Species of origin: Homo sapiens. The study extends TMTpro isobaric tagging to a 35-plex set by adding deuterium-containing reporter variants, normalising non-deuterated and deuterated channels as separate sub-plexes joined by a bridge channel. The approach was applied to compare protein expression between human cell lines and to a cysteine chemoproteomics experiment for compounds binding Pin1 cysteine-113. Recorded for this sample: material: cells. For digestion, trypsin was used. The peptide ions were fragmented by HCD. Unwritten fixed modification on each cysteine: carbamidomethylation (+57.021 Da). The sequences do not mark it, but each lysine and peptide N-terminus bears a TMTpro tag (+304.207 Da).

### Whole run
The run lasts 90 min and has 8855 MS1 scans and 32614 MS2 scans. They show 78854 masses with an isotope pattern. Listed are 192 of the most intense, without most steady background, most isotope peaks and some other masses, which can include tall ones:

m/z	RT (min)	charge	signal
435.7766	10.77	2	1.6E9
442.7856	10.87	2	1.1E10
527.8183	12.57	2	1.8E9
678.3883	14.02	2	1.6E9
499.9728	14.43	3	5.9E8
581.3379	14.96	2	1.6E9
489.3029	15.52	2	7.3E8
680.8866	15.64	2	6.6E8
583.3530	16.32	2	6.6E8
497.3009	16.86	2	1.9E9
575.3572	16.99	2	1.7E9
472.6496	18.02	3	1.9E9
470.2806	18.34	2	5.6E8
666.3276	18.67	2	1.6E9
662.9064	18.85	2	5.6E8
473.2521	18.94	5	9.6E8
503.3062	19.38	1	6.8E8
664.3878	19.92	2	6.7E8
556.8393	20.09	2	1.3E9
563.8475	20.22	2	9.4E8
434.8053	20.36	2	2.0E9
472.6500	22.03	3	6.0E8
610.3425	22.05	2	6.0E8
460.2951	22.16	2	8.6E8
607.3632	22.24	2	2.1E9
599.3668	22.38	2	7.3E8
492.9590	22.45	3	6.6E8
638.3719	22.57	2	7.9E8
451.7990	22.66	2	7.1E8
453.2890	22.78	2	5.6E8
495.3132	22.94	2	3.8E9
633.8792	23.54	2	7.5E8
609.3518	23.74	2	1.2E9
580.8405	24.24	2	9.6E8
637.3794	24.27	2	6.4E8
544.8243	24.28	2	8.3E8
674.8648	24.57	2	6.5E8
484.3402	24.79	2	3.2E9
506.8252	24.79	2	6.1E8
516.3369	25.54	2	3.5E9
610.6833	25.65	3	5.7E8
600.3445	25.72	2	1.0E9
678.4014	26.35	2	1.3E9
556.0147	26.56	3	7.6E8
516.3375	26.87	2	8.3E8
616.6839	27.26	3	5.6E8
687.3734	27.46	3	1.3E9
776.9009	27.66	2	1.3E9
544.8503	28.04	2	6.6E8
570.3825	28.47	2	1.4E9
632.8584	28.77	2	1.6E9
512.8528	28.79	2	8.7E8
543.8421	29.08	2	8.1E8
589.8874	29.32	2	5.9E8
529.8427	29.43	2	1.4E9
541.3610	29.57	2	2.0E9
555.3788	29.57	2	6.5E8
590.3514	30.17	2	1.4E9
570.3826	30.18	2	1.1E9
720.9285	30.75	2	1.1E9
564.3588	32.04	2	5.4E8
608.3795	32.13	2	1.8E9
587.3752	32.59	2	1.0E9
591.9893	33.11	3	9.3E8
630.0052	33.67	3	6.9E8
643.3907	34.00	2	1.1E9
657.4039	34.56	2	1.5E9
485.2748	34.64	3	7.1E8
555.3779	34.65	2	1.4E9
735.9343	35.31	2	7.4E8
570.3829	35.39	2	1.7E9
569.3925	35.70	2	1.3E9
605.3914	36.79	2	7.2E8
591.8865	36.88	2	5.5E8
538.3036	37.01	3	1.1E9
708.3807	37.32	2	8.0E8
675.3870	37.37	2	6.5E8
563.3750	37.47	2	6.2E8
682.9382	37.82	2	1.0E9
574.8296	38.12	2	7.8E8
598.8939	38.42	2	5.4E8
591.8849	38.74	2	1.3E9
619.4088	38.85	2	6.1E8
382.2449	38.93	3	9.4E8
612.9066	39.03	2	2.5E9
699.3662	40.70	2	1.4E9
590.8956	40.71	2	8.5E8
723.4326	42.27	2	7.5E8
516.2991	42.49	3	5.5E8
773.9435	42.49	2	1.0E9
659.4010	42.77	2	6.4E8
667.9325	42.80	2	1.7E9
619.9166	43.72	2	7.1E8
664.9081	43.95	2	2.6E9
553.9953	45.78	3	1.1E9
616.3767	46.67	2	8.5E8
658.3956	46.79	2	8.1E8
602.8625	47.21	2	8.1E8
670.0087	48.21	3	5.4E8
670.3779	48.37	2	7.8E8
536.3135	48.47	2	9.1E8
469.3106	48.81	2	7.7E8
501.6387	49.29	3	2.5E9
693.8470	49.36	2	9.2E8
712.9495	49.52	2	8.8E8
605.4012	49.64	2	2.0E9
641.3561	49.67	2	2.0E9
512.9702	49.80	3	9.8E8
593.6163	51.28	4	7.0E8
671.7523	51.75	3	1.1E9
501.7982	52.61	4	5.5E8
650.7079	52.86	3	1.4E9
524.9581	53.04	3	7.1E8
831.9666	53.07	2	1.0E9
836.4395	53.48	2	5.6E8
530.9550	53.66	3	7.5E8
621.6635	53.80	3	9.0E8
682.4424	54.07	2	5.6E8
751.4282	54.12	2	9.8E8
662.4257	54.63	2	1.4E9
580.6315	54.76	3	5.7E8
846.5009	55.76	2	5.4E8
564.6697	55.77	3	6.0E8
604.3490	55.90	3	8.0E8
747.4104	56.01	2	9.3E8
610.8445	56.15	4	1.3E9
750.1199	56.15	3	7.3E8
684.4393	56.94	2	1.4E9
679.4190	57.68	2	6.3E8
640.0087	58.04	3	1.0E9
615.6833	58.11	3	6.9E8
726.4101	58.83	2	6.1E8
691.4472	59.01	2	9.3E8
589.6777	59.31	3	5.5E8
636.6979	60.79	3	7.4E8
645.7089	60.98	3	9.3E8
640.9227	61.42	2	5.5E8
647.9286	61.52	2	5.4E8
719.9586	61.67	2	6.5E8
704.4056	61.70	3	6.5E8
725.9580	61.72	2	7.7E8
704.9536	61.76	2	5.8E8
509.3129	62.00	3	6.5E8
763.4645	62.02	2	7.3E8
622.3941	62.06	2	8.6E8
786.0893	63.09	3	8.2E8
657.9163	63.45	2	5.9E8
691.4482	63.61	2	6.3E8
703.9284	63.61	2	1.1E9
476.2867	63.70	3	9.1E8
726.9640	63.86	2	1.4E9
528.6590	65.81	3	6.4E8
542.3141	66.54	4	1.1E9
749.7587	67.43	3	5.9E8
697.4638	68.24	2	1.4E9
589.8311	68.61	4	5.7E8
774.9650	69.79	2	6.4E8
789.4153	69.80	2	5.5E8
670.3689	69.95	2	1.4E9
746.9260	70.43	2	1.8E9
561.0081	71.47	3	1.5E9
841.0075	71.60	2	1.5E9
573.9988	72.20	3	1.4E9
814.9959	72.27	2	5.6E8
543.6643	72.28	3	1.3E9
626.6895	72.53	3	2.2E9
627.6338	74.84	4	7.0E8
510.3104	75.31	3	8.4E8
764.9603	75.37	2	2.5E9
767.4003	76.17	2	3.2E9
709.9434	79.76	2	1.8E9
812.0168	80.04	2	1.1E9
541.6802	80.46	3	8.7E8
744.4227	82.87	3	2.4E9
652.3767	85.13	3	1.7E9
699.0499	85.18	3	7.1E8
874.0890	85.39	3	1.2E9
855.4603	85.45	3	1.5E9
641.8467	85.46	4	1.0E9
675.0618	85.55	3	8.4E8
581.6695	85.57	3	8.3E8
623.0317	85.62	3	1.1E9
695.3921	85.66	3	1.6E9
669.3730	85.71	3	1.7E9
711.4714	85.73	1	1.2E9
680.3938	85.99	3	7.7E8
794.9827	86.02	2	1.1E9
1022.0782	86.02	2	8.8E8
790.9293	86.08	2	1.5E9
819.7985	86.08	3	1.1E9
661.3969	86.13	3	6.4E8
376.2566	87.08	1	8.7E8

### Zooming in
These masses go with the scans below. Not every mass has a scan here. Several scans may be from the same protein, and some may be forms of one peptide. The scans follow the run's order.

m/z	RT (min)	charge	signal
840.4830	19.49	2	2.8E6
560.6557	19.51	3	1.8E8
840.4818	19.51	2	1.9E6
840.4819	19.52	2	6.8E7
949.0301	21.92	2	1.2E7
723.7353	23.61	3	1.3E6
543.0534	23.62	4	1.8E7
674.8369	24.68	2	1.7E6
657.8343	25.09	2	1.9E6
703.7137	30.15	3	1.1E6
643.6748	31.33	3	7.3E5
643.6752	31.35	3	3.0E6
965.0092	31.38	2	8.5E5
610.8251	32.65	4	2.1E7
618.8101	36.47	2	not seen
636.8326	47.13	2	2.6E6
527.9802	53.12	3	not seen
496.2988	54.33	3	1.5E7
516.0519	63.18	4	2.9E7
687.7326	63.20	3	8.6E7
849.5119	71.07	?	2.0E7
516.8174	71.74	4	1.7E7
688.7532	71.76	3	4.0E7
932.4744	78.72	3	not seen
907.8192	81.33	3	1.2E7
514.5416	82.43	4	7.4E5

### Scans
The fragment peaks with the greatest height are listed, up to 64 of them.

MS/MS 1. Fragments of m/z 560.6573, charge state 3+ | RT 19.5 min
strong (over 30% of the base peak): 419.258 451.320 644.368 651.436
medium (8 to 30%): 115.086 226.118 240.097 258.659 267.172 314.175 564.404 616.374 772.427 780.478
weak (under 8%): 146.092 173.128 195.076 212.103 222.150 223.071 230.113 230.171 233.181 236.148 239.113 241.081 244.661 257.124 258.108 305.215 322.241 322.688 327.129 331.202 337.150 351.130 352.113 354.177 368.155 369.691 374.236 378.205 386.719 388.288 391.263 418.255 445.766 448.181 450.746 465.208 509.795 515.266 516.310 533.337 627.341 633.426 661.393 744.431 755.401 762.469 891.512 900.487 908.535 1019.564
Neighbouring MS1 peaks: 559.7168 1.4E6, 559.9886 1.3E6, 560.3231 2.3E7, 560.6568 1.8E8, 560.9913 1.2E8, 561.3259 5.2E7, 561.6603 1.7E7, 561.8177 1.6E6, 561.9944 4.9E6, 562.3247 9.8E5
Peak labels: {"419.258": "b1", "451.320": "y1", "644.368": "b3", "651.436": "y3", "226.118": "internal PQ", "564.404": "y2", "780.478": "y4", "772.427": "b4", "240.097": "internal QE-H2O", "616.374": "a3", "391.263": "a1", "305.215": "intact tag", "354.177": "internal PQQ", "516.310": "b2", "257.124": "internal QQ", "891.512": "y5-NH3", "908.535": "y5", "762.469": "y4-H2O", "258.108": "internal QE", "744.431": "a4", "755.401": "b4-NH3", "445.766": "y5-H2O++", "509.795": "y6-H2O++", "230.113": "internal QE-CO", "1019.564": "y6-NH3", "627.341": "b3-NH3", "633.426": "y3-H2O", "900.487": "b5"}
Interpretation: NPQQQESLK 0.99
From: BAG family molecular chaperone regulator 2 (BAG2, O95816)

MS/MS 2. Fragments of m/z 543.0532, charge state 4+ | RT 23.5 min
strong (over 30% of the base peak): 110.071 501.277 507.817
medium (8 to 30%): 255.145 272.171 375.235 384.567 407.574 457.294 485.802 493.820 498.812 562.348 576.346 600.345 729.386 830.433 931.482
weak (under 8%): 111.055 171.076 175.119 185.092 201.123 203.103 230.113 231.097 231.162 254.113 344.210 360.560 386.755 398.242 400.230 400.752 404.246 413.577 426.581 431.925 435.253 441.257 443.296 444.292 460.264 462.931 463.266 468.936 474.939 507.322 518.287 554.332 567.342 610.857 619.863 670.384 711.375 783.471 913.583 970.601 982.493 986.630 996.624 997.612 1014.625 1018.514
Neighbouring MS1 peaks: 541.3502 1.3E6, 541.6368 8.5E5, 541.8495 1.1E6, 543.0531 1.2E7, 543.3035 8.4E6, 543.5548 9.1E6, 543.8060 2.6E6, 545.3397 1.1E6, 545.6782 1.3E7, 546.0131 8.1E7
Peak labels: {"110.071": "imm(H)", "507.817": "b6++", "501.277": "y4", "600.345": "y5", "830.433": "y7", "729.386": "y6", "255.145": "y2-NH3", "498.812": "b6-H2O++", "576.346": "b7++", "931.482": "y8", "272.171": "y2", "457.294": "b5++", "384.567": "b7+++", "1018.514": "y9", "413.577": "b8+++", "175.119": "y1", "400.230": "y3", "1014.625": "b6", "231.097": "internal TE", "711.375": "y6-H2O", "619.863": "b8++", "400.752": "b4++", "231.162": "b1++", "344.210": "b3++", "203.103": "internal TT", "670.384": "b9++", "986.630": "a6", "185.092": "internal TT-H2O", "610.857": "b8-H2O++", "783.471": "b4-NH3", "230.113": "internal TQ", "201.123": "internal VT", "567.342": "b7-H2O++", "913.583": "b5", "996.624": "b6-H2O"}
Interpretation: RPELLTHSTTEVTQPR 0.99
From: General transcription factor II-I (GTF2I, P78347)

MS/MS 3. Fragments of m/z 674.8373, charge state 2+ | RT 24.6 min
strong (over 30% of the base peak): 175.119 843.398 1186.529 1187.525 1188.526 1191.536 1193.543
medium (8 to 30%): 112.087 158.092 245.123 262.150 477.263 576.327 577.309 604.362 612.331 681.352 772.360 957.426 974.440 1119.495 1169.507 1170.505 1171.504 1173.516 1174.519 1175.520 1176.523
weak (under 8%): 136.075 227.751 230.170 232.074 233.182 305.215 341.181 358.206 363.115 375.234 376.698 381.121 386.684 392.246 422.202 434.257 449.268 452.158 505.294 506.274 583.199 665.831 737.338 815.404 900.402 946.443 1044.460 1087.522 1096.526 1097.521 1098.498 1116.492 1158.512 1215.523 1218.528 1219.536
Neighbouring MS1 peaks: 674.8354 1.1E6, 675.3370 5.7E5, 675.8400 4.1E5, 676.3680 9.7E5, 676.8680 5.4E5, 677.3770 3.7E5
Peak labels: {"843.398": "b5", "175.119": "y1", "974.440": "b6", "612.331": "b3", "772.360": "b4", "957.426": "y8", "262.150": "y2", "112.087": "imm(R-NH3)", "577.309": "y5", "158.092": "y1-NH3", "245.123": "y2-NH3", "363.115": "internal CAM", "392.246": "b1", "449.268": "b2", "1087.522": "b7", "506.274": "y4", "375.234": "y3", "815.404": "a5", "737.338": "y6", "946.443": "a6", "452.158": "internal GYCA", "381.121": "internal GYC", "305.215": "intact tag", "358.206": "y3-NH3", "665.831": "p-H2O++", "900.402": "y7", "136.075": "imm(Y)"}
Interpretation: SGYCAMISR 0.99
From: Complex I intermediate-associated protein 30, mitochondrial (NDUFAF1, Q9Y375)

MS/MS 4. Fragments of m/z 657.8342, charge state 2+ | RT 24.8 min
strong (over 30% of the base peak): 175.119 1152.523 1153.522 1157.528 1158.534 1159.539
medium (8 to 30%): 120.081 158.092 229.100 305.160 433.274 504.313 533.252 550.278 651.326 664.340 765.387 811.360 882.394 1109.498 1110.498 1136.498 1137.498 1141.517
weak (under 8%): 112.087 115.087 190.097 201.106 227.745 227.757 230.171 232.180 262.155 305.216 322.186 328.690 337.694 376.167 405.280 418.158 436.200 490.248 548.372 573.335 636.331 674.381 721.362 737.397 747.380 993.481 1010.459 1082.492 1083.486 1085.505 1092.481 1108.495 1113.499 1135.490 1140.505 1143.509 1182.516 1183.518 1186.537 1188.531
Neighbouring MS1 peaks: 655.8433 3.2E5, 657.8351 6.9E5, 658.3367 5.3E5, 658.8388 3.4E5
Peak labels: {"175.119": "y1", "533.252": "y4-NH3", "550.278": "y4", "765.387": "b4", "664.340": "b3", "882.394": "y7", "305.160": "y2-NH3", "433.274": "b1", "120.081": "imm(F)", "504.313": "b2", "158.092": "y1-NH3", "811.360": "y6", "651.326": "y5", "737.397": "a4", "112.087": "imm(R-NH3)", "747.380": "b4-H2O", "376.167": "internal PMF", "405.280": "a1", "436.200": "y3-NH3", "305.216": "intact tag", "322.186": "y2", "993.481": "b6"}
Interpretation: QACTPMFR 0.99
From: Serine hydroxymethyltransferase, mitochondrial (SHMT2, P34897)

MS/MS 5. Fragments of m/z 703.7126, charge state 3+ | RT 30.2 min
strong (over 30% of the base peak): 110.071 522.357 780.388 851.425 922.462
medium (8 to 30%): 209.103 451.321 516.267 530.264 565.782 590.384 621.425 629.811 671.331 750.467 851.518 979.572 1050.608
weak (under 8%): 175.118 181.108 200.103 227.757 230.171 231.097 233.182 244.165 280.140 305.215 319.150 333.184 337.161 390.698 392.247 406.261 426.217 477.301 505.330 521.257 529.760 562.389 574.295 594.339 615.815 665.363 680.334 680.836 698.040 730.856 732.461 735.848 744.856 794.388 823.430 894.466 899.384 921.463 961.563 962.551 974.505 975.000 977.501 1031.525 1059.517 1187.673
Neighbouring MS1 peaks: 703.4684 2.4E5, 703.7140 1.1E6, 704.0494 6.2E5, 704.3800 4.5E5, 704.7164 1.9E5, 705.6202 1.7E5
Peak labels: {"110.071": "imm(H)", "922.462": "b6", "780.388": "b4", "522.357": "y2", "851.425": "b5", "530.264": "b7++", "451.321": "y1", "621.425": "y3", "851.518": "y5", "565.782": "b8++", "629.811": "b9++", "750.467": "y4", "209.103": "internal AH", "1050.608": "y7", "979.572": "y6", "671.331": "b10-H2O++", "894.466": "a6", "505.330": "b2", "744.856": "b11++", "392.247": "b1", "181.108": "internal AH-CO", "305.215": "intact tag", "665.363": "b3", "735.848": "b11-H2O++", "962.551": "y6-NH3", "1059.517": "b7", "280.140": "internal AAH", "1031.525": "a7", "200.103": "internal AQ", "680.836": "b10++ isotope", "594.339": "y8++", "337.161": "internal HAQ", "961.563": "y6-H2O", "1187.673": "y8", "680.334": "b10++", "698.040": "p-NH3+++", "794.388": "b12++", "823.430": "a5", "231.097": "internal TE", "521.257": "b7-H2O++", "732.461": "y4-H2O"}
Interpretation: SLCDAAHAQTEVAK 0.99
From: Mitochondrial import receptor subunit TOM70 (TOMM70, O94826)

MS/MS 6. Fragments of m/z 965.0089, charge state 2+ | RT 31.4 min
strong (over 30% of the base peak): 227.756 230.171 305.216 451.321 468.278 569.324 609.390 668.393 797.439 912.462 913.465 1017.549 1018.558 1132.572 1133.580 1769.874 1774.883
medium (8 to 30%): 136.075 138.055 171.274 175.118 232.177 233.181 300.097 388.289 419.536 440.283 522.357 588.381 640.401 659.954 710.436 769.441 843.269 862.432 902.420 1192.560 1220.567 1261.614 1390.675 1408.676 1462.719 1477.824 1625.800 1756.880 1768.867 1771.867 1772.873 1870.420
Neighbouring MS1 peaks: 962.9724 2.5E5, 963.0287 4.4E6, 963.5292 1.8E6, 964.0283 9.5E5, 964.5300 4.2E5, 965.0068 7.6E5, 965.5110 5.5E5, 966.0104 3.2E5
Peak labels: {"451.321": "y1", "1017.549": "y7", "468.278": "b1", "797.439": "b4", "912.462": "b5", "569.324": "b2", "305.216": "intact tag", "1133.580": "y8 isotope", "668.393": "b3", "609.390": "y3", "1132.572": "y8", "710.436": "y4", "522.357": "y2", "440.283": "a1", "640.401": "a3", "136.075": "imm(Y)", "1261.614": "y9", "769.441": "a4"}
Interpretation: YTVEN[Deamidated]GYSTSAK 0.99
From: DNA polymerase delta catalytic subunit (POLD1, P28340)

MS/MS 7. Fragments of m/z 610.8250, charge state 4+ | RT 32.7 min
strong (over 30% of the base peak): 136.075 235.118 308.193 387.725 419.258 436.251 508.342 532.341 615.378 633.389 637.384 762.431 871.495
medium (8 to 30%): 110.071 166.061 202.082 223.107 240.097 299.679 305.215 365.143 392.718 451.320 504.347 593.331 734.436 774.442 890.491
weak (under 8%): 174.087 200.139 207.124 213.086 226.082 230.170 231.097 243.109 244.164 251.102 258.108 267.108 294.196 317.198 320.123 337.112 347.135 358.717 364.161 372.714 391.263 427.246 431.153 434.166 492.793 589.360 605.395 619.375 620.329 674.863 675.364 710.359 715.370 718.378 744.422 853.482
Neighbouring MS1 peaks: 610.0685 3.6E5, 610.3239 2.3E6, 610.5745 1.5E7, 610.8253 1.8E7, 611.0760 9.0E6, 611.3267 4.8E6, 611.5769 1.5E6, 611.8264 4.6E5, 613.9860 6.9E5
Peak labels: {"419.258": "b1", "871.495": "y5", "532.341": "b2", "436.251": "y5++", "637.384": "y3", "633.389": "b3", "508.342": "y2", "235.118": "internal PH", "762.431": "b4", "615.378": "b3-H2O", "387.725": "y4++", "136.075": "imm(Y)", "774.442": "y4", "202.082": "internal NS", "110.071": "imm(H)", "504.347": "a2", "240.097": "internal EQ-H2O", "593.331": "y8++", "890.491": "b5", "365.143": "internal NSY", "223.107": "internal SY-CO", "451.320": "y1", "734.436": "a4", "305.215": "intact tag", "251.102": "internal SY", "207.124": "internal PH-CO", "364.161": "internal PHE", "744.422": "b4-H2O", "427.246": "y5-H2O++", "605.395": "a3", "347.135": "internal NSY-H2O", "675.364": "y9++ isotope", "718.378": "y10++", "391.263": "a1", "231.097": "internal TE", "267.108": "internal HE", "243.109": "internal QN", "619.375": "y3-H2O", "213.086": "internal TE-H2O", "258.108": "internal EQ", "174.087": "internal NS-CO", "492.793": "y6++", "853.482": "y5-H2O", "674.863": "y9++"}
Interpretation: NLTEQNSYSNIPHEGK selected as M+1 0.99
From: Constitutive coactivator of PPAR-gamma-like protein 1 (FAM120A, Q9NZB2) (or a close relative)

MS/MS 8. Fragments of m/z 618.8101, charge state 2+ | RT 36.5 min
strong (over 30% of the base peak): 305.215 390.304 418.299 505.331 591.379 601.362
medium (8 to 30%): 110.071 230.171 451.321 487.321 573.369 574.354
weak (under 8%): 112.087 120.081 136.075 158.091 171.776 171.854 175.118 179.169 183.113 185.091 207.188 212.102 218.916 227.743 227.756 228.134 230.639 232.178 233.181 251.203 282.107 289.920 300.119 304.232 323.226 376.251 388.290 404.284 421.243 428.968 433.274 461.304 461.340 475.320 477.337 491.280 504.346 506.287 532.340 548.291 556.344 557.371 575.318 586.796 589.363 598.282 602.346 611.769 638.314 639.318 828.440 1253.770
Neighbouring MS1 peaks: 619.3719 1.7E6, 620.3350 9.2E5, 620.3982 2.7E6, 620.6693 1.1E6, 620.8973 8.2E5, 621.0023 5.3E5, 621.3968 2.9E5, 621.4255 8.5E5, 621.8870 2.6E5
Peak labels: -
Interpretation: not identified

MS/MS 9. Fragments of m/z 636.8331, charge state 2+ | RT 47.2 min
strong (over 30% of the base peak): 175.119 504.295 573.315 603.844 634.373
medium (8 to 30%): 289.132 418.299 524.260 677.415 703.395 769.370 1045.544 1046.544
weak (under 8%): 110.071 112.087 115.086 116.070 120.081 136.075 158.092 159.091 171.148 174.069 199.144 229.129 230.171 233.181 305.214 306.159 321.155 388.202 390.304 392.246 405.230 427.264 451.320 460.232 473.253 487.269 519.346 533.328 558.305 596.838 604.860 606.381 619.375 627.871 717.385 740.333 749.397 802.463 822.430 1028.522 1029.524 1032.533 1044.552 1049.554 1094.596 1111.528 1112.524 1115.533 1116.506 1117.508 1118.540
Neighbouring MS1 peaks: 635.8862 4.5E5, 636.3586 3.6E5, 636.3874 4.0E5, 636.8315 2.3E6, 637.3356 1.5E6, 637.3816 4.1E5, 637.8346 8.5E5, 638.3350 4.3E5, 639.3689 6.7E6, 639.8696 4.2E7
Peak labels: {"634.373": "b3", "175.119": "y1", "524.260": "y3", "418.299": "b1", "740.333": "y5", "749.397": "b4", "136.075": "imm(Y)", "158.092": "y1-NH3", "305.214": "intact tag", "159.091": "imm(W)", "390.304": "a1", "112.087": "imm(R-NH3)", "606.381": "a3", "533.328": "b2", "321.155": "y2-NH3"}
Interpretation: IDTDWYR 0.98
From: SH3 domain-containing protein 19 (SH3D19, Q5HYK7)

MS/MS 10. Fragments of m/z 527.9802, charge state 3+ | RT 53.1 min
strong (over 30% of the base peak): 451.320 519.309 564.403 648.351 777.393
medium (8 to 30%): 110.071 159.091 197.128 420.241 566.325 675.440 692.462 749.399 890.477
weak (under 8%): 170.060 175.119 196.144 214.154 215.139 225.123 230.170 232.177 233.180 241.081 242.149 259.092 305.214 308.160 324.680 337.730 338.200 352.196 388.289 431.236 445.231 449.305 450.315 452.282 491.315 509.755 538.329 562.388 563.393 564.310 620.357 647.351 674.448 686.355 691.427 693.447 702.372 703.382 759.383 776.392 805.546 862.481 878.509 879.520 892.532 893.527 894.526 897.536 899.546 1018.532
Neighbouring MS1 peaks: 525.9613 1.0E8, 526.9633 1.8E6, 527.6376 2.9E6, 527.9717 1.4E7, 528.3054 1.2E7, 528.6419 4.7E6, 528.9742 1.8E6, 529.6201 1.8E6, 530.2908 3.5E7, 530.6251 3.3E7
Peak labels: {"777.393": "b4", "451.320": "y1", "648.351": "b3", "564.403": "y2", "519.309": "b2", "420.241": "b1", "749.399": "a4", "675.440": "y3-NH3", "890.477": "b5", "692.462": "y3", "242.149": "internal LQ", "305.214": "intact tag", "620.357": "a3", "241.081": "internal EE-H2O", "862.481": "a5", "491.315": "a2", "1018.532": "b6", "259.092": "internal EE", "759.383": "b4-H2O", "214.154": "internal LQ-CO", "674.448": "y3-H2O", "805.546": "y4"}
Interpretation: DVEELQLK 0.90
From: CAP-Gly domain-containing linker protein 1 (CLIP1, P30622)

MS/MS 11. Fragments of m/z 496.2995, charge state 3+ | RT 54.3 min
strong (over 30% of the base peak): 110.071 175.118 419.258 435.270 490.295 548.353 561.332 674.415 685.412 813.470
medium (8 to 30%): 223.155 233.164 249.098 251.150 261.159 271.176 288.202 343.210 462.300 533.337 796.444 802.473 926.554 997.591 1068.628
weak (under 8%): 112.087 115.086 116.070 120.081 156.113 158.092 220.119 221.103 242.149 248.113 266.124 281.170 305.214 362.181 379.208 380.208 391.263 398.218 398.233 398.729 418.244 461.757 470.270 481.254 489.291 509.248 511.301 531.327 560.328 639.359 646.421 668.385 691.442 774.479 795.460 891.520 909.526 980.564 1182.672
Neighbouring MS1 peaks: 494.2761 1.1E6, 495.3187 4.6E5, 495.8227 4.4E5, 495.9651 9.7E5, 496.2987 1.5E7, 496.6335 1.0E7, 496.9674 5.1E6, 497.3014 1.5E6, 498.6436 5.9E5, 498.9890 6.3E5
Peak labels: {"561.332": "b3", "110.071": "imm(H)", "490.295": "b2", "685.412": "y5", "548.353": "y4", "419.258": "b1", "435.270": "y3", "674.415": "b4", "175.118": "y1", "813.470": "y6", "802.473": "b5", "796.444": "y6-NH3", "926.554": "y7", "533.337": "a3", "251.150": "internal HL", "343.210": "y5++", "223.155": "internal HL-CO", "462.300": "a2", "271.176": "y2-NH3", "233.164": "internal LF-CO", "997.591": "y8", "261.159": "internal LF", "1068.628": "y9", "288.202": "y2", "646.421": "a4", "418.244": "y3-NH3", "158.092": "y1-NH3", "668.385": "y5-NH3", "379.208": "internal LQH", "470.270": "b6++", "120.081": "imm(F)", "398.729": "y6-NH3++", "774.479": "a5", "398.218": "internal HLF", "266.124": "internal QH", "909.526": "y7-NH3", "511.301": "internal HLFI", "531.327": "y4-NH3", "112.087": "imm(R-NH3)", "305.214": "intact tag", "980.564": "y8-NH3", "391.263": "a1", "242.149": "internal LQ", "461.757": "b6-NH3++"}
Interpretation: NAALQHLFIR 0.99
From: PR domain zinc finger protein 10 (PRDM10, Q9NQV6)

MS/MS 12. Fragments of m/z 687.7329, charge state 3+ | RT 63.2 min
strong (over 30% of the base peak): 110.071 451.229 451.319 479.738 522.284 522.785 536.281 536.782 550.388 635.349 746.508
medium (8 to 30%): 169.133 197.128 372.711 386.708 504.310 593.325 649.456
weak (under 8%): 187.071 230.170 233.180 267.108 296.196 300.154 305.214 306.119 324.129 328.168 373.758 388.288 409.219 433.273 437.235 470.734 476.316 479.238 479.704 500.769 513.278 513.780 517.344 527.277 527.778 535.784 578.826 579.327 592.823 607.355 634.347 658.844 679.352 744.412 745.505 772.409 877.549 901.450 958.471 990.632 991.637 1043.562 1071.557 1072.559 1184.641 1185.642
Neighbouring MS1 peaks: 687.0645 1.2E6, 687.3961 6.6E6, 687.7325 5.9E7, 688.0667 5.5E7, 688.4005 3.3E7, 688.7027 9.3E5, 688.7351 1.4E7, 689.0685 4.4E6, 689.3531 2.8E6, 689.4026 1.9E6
Peak labels: {"479.738": "b6++", "746.508": "y4", "110.071": "imm(H)", "635.349": "b3", "536.782": "b7++ isotope", "536.281": "b7++", "550.388": "y2", "451.319": "y1", "451.229": "b5++", "386.708": "b4++", "504.310": "b2", "169.133": "internal PV-CO", "649.456": "y3", "593.325": "b8++ isotope", "197.128": "internal PV", "592.823": "b8++", "877.549": "y5", "772.409": "b4", "433.273": "b1", "607.355": "a3", "1072.559": "b7 isotope", "1071.557": "b7", "305.214": "intact tag", "958.471": "b6", "324.129": "internal HEG", "267.108": "internal HE", "373.758": "y4++", "744.412": "a4", "901.450": "b5", "306.119": "internal HEG-H2O", "470.734": "b6-H2O++", "1043.562": "a7", "328.168": "internal MPV", "1184.641": "b8", "300.154": "internal EGL", "296.196": "internal PVV", "991.637": "y6 isotope", "527.778": "b7-H2O++ isotope", "187.071": "internal EG", "990.632": "y6", "476.316": "a2", "527.277": "b7-H2O++"}
Interpretation: QAMHEGLLMPVVK 0.99
From: DNA polymerase delta catalytic subunit (POLD1, P28340)

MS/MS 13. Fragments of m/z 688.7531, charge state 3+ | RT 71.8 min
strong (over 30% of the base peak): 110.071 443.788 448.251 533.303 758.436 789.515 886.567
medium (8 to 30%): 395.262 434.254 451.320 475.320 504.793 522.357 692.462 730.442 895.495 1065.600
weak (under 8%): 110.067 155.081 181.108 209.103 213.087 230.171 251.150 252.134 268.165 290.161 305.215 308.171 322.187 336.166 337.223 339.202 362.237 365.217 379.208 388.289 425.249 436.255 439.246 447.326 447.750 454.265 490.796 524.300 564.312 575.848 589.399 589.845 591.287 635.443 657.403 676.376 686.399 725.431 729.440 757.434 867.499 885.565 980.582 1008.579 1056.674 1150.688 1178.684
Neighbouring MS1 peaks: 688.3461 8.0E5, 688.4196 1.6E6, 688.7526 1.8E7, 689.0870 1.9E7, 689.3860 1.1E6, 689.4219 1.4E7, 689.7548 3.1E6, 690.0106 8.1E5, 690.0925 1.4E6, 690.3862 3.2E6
Peak labels: {"110.071": "imm(H)", "758.436": "b5", "886.567": "y6", "448.251": "b6++", "533.303": "b8++", "443.788": "y6++", "789.515": "y5", "475.320": "b2", "522.357": "y2", "692.462": "y4", "451.320": "y1", "395.262": "y5++", "1065.600": "b8", "504.793": "b7++", "895.495": "b6", "730.442": "a5", "155.081": "internal PG", "635.443": "y3", "1150.688": "a9", "867.499": "a6", "268.165": "internal GLP", "1008.579": "b7", "362.237": "b1", "209.103": "internal AH", "1178.684": "b9", "305.215": "intact tag", "379.208": "internal AHLG", "447.326": "a2", "365.217": "internal GLPP", "436.255": "internal PPGLA", "591.287": "internal PDAHLG", "181.108": "internal AH-CO", "439.246": "b6-H2O++", "308.171": "internal HLG", "589.845": "b9++", "252.134": "internal PPG", "339.202": "internal PGLA", "524.300": "b8-H2O++", "213.087": "internal PD", "1056.674": "y8", "251.150": "internal HL", "980.582": "a7", "322.187": "internal AHL"}
Interpretation: GLPDAHLGLPPGLAK 0.99
From: Protein Wiz (WIZ, O95785)

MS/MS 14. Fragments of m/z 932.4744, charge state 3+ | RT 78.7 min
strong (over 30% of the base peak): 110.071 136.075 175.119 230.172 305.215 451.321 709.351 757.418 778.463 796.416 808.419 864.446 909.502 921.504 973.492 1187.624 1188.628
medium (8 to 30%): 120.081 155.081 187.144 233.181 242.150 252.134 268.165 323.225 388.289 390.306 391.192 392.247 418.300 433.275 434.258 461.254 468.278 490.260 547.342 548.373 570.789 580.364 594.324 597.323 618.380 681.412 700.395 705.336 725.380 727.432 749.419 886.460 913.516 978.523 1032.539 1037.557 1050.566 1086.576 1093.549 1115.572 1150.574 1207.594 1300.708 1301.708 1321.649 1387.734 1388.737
Peak labels: {"709.351": "b4", "808.419": "b5", "973.492": "y9", "921.504": "b6", "757.418": "y7", "175.119": "y1", "305.215": "intact tag", "1188.628": "y11 isotope", "1187.624": "y11", "391.192": "y3", "1086.576": "y10", "1093.549": "b8", "886.460": "y8", "700.395": "y6", "978.523": "b7", "1301.708": "y12 isotope", "490.260": "y4", "1207.594": "b10", "1150.574": "b9", "392.247": "b1", "1300.708": "y12", "594.324": "b3", "1388.737": "y13 isotope", "1387.734": "y13", "268.165": "internal GPI", "155.081": "internal GP"}
Interpretation: SMADVLGDGGNSSLTISEGPIVSER 0.99
From: Protein ELYS (AHCTF1, Q8WYP5)

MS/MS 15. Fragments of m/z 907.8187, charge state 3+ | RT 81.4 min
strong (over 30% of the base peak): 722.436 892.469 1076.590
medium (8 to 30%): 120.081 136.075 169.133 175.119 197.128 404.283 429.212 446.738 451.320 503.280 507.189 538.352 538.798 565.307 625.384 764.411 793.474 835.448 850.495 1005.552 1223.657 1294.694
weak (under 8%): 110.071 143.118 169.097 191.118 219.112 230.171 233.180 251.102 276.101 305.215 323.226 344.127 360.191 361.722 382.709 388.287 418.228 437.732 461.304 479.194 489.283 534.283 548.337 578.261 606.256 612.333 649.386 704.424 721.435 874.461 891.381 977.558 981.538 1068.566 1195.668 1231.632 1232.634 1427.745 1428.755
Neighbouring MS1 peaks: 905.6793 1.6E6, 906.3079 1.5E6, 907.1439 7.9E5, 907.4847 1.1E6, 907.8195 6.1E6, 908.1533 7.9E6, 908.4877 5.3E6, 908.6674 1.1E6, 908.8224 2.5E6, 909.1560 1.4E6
Peak labels: {"722.436": "y4", "892.469": "b7", "1076.590": "b9", "1005.552": "b8", "850.495": "y6", "169.133": "internal PV-CO", "1294.694": "b11", "764.411": "b5", "120.081": "imm(F)", "197.128": "internal PV", "1223.657": "b10", "538.352": "y2", "835.448": "b6", "451.320": "y1", "625.384": "y3", "404.283": "b1", "136.075": "imm(Y)", "793.474": "y5", "1068.566": "y8", "360.191": "internal PVY", "361.722": "y4++", "977.558": "a8", "981.538": "y7", "219.112": "internal AF", "305.215": "intact tag", "1428.755": "y11 isotope", "1427.745": "y11", "548.337": "b3", "191.118": "internal AF-CO", "169.097": "internal AP", "1232.634": "y9 isotope", "461.304": "b2", "251.102": "internal YS", "874.461": "b7-H2O", "578.261": "internal PVYSM", "1195.668": "a10", "1231.632": "y9", "704.424": "y4-H2O", "649.386": "b4", "276.101": "internal SMG"}
Interpretation: VGSTDAGIAFAPVYSMGAPSSK 0.99
From: Probable JmjC domain-containing histone demethylation protein 2C (JMJD1C, Q15652)

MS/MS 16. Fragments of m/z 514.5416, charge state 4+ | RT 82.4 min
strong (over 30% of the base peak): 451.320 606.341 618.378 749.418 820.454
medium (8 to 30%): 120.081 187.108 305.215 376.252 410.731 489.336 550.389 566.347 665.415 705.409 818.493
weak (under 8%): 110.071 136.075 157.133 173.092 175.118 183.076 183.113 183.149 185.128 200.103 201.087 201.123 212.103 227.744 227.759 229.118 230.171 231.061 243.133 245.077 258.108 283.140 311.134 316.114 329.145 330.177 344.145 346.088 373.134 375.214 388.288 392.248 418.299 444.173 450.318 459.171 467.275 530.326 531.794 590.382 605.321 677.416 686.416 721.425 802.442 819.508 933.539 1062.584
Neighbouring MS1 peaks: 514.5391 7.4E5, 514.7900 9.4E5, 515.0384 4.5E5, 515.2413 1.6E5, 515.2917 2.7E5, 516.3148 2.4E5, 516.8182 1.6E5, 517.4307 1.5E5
Peak labels: {"451.320": "y1", "618.378": "b3", "820.454": "b5", "749.418": "b4", "489.336": "b2", "665.415": "y3", "376.252": "b1", "550.389": "y2", "305.215": "intact tag", "933.539": "b6", "157.133": "internal AI-CO", "258.108": "internal EAG", "201.087": "internal EA", "243.133": "internal LE", "316.114": "internal AED", "344.145": "internal EDV", "329.145": "internal EAGA", "245.077": "internal ED", "1062.584": "b7", "721.425": "a4", "590.382": "a3", "373.134": "internal GAED", "183.076": "internal EA-H2O", "802.442": "b5-H2O", "185.128": "internal AI", "200.103": "internal AGA", "173.092": "internal EA-CO"}
Interpretation: ALEMAIEAGAEDVK 0.90
From: Translational activator of cytochrome c oxidase 1 (TACO1, Q9BSH4)

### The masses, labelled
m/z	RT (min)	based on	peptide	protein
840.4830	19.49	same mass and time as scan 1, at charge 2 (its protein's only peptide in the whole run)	NPQQQESLK	BAG2 (rests on one peptide)
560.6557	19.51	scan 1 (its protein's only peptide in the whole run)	NPQQQESLK	BAG2 (rests on one peptide)
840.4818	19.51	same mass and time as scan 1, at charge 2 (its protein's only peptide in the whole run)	NPQQQESLK	BAG2 (rests on one peptide)
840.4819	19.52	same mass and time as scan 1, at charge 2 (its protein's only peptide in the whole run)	NPQQQESLK	BAG2 (rests on one peptide)
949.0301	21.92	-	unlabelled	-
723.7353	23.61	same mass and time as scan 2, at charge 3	RPELLTHSTTEVTQPR	GTF2I
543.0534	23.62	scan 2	RPELLTHSTTEVTQPR	GTF2I
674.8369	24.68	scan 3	SGYCAMISR	NDUFAF1
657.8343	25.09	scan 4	QACTPMFR	SHMT2
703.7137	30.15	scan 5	SLCDAAHAQTEVAK	TOMM70
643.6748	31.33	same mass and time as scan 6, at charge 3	YTVEN[Deamidated]GYSTSAK	POLD1
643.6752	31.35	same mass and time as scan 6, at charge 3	YTVEN[Deamidated]GYSTSAK	POLD1
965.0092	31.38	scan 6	YTVEN[Deamidated]GYSTSAK	POLD1
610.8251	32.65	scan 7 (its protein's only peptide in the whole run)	NLTEQNSYSNIPHEGK selected as M+1	FAM120A (or a close relative) (rests on one peptide)
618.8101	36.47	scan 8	unlabelled	-
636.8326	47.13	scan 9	IDTDWYR	SH3D19
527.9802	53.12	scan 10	DVEELQLK	CLIP1
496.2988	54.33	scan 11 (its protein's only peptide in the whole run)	NAALQHLFIR	PRDM10 (rests on one peptide)
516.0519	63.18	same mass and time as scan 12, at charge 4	QAMHEGLLMPVVK	POLD1
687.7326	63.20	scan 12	QAMHEGLLMPVVK	POLD1
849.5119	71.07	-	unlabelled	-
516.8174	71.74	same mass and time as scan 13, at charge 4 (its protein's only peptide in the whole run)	GLPDAHLGLPPGLAK	WIZ (rests on one peptide)
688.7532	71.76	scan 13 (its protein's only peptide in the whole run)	GLPDAHLGLPPGLAK	WIZ (rests on one peptide)
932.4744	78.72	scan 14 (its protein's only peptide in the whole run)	SMADVLGDGGNSSLTISEGPIVSER	AHCTF1 (rests on one peptide)
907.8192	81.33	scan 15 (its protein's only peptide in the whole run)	VGSTDAGIAFAPVYSMGAPSSK	JMJD1C (rests on one peptide)
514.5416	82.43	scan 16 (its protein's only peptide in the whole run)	ALEMAIEAGAEDVK	TACO1 (rests on one peptide)

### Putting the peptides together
- Scans 6 and 12: 2 peptides of DNA polymerase delta catalytic subunit (POLD1, P28340). These scans cover residues 562-574 and 739-750 of its 1107 residues.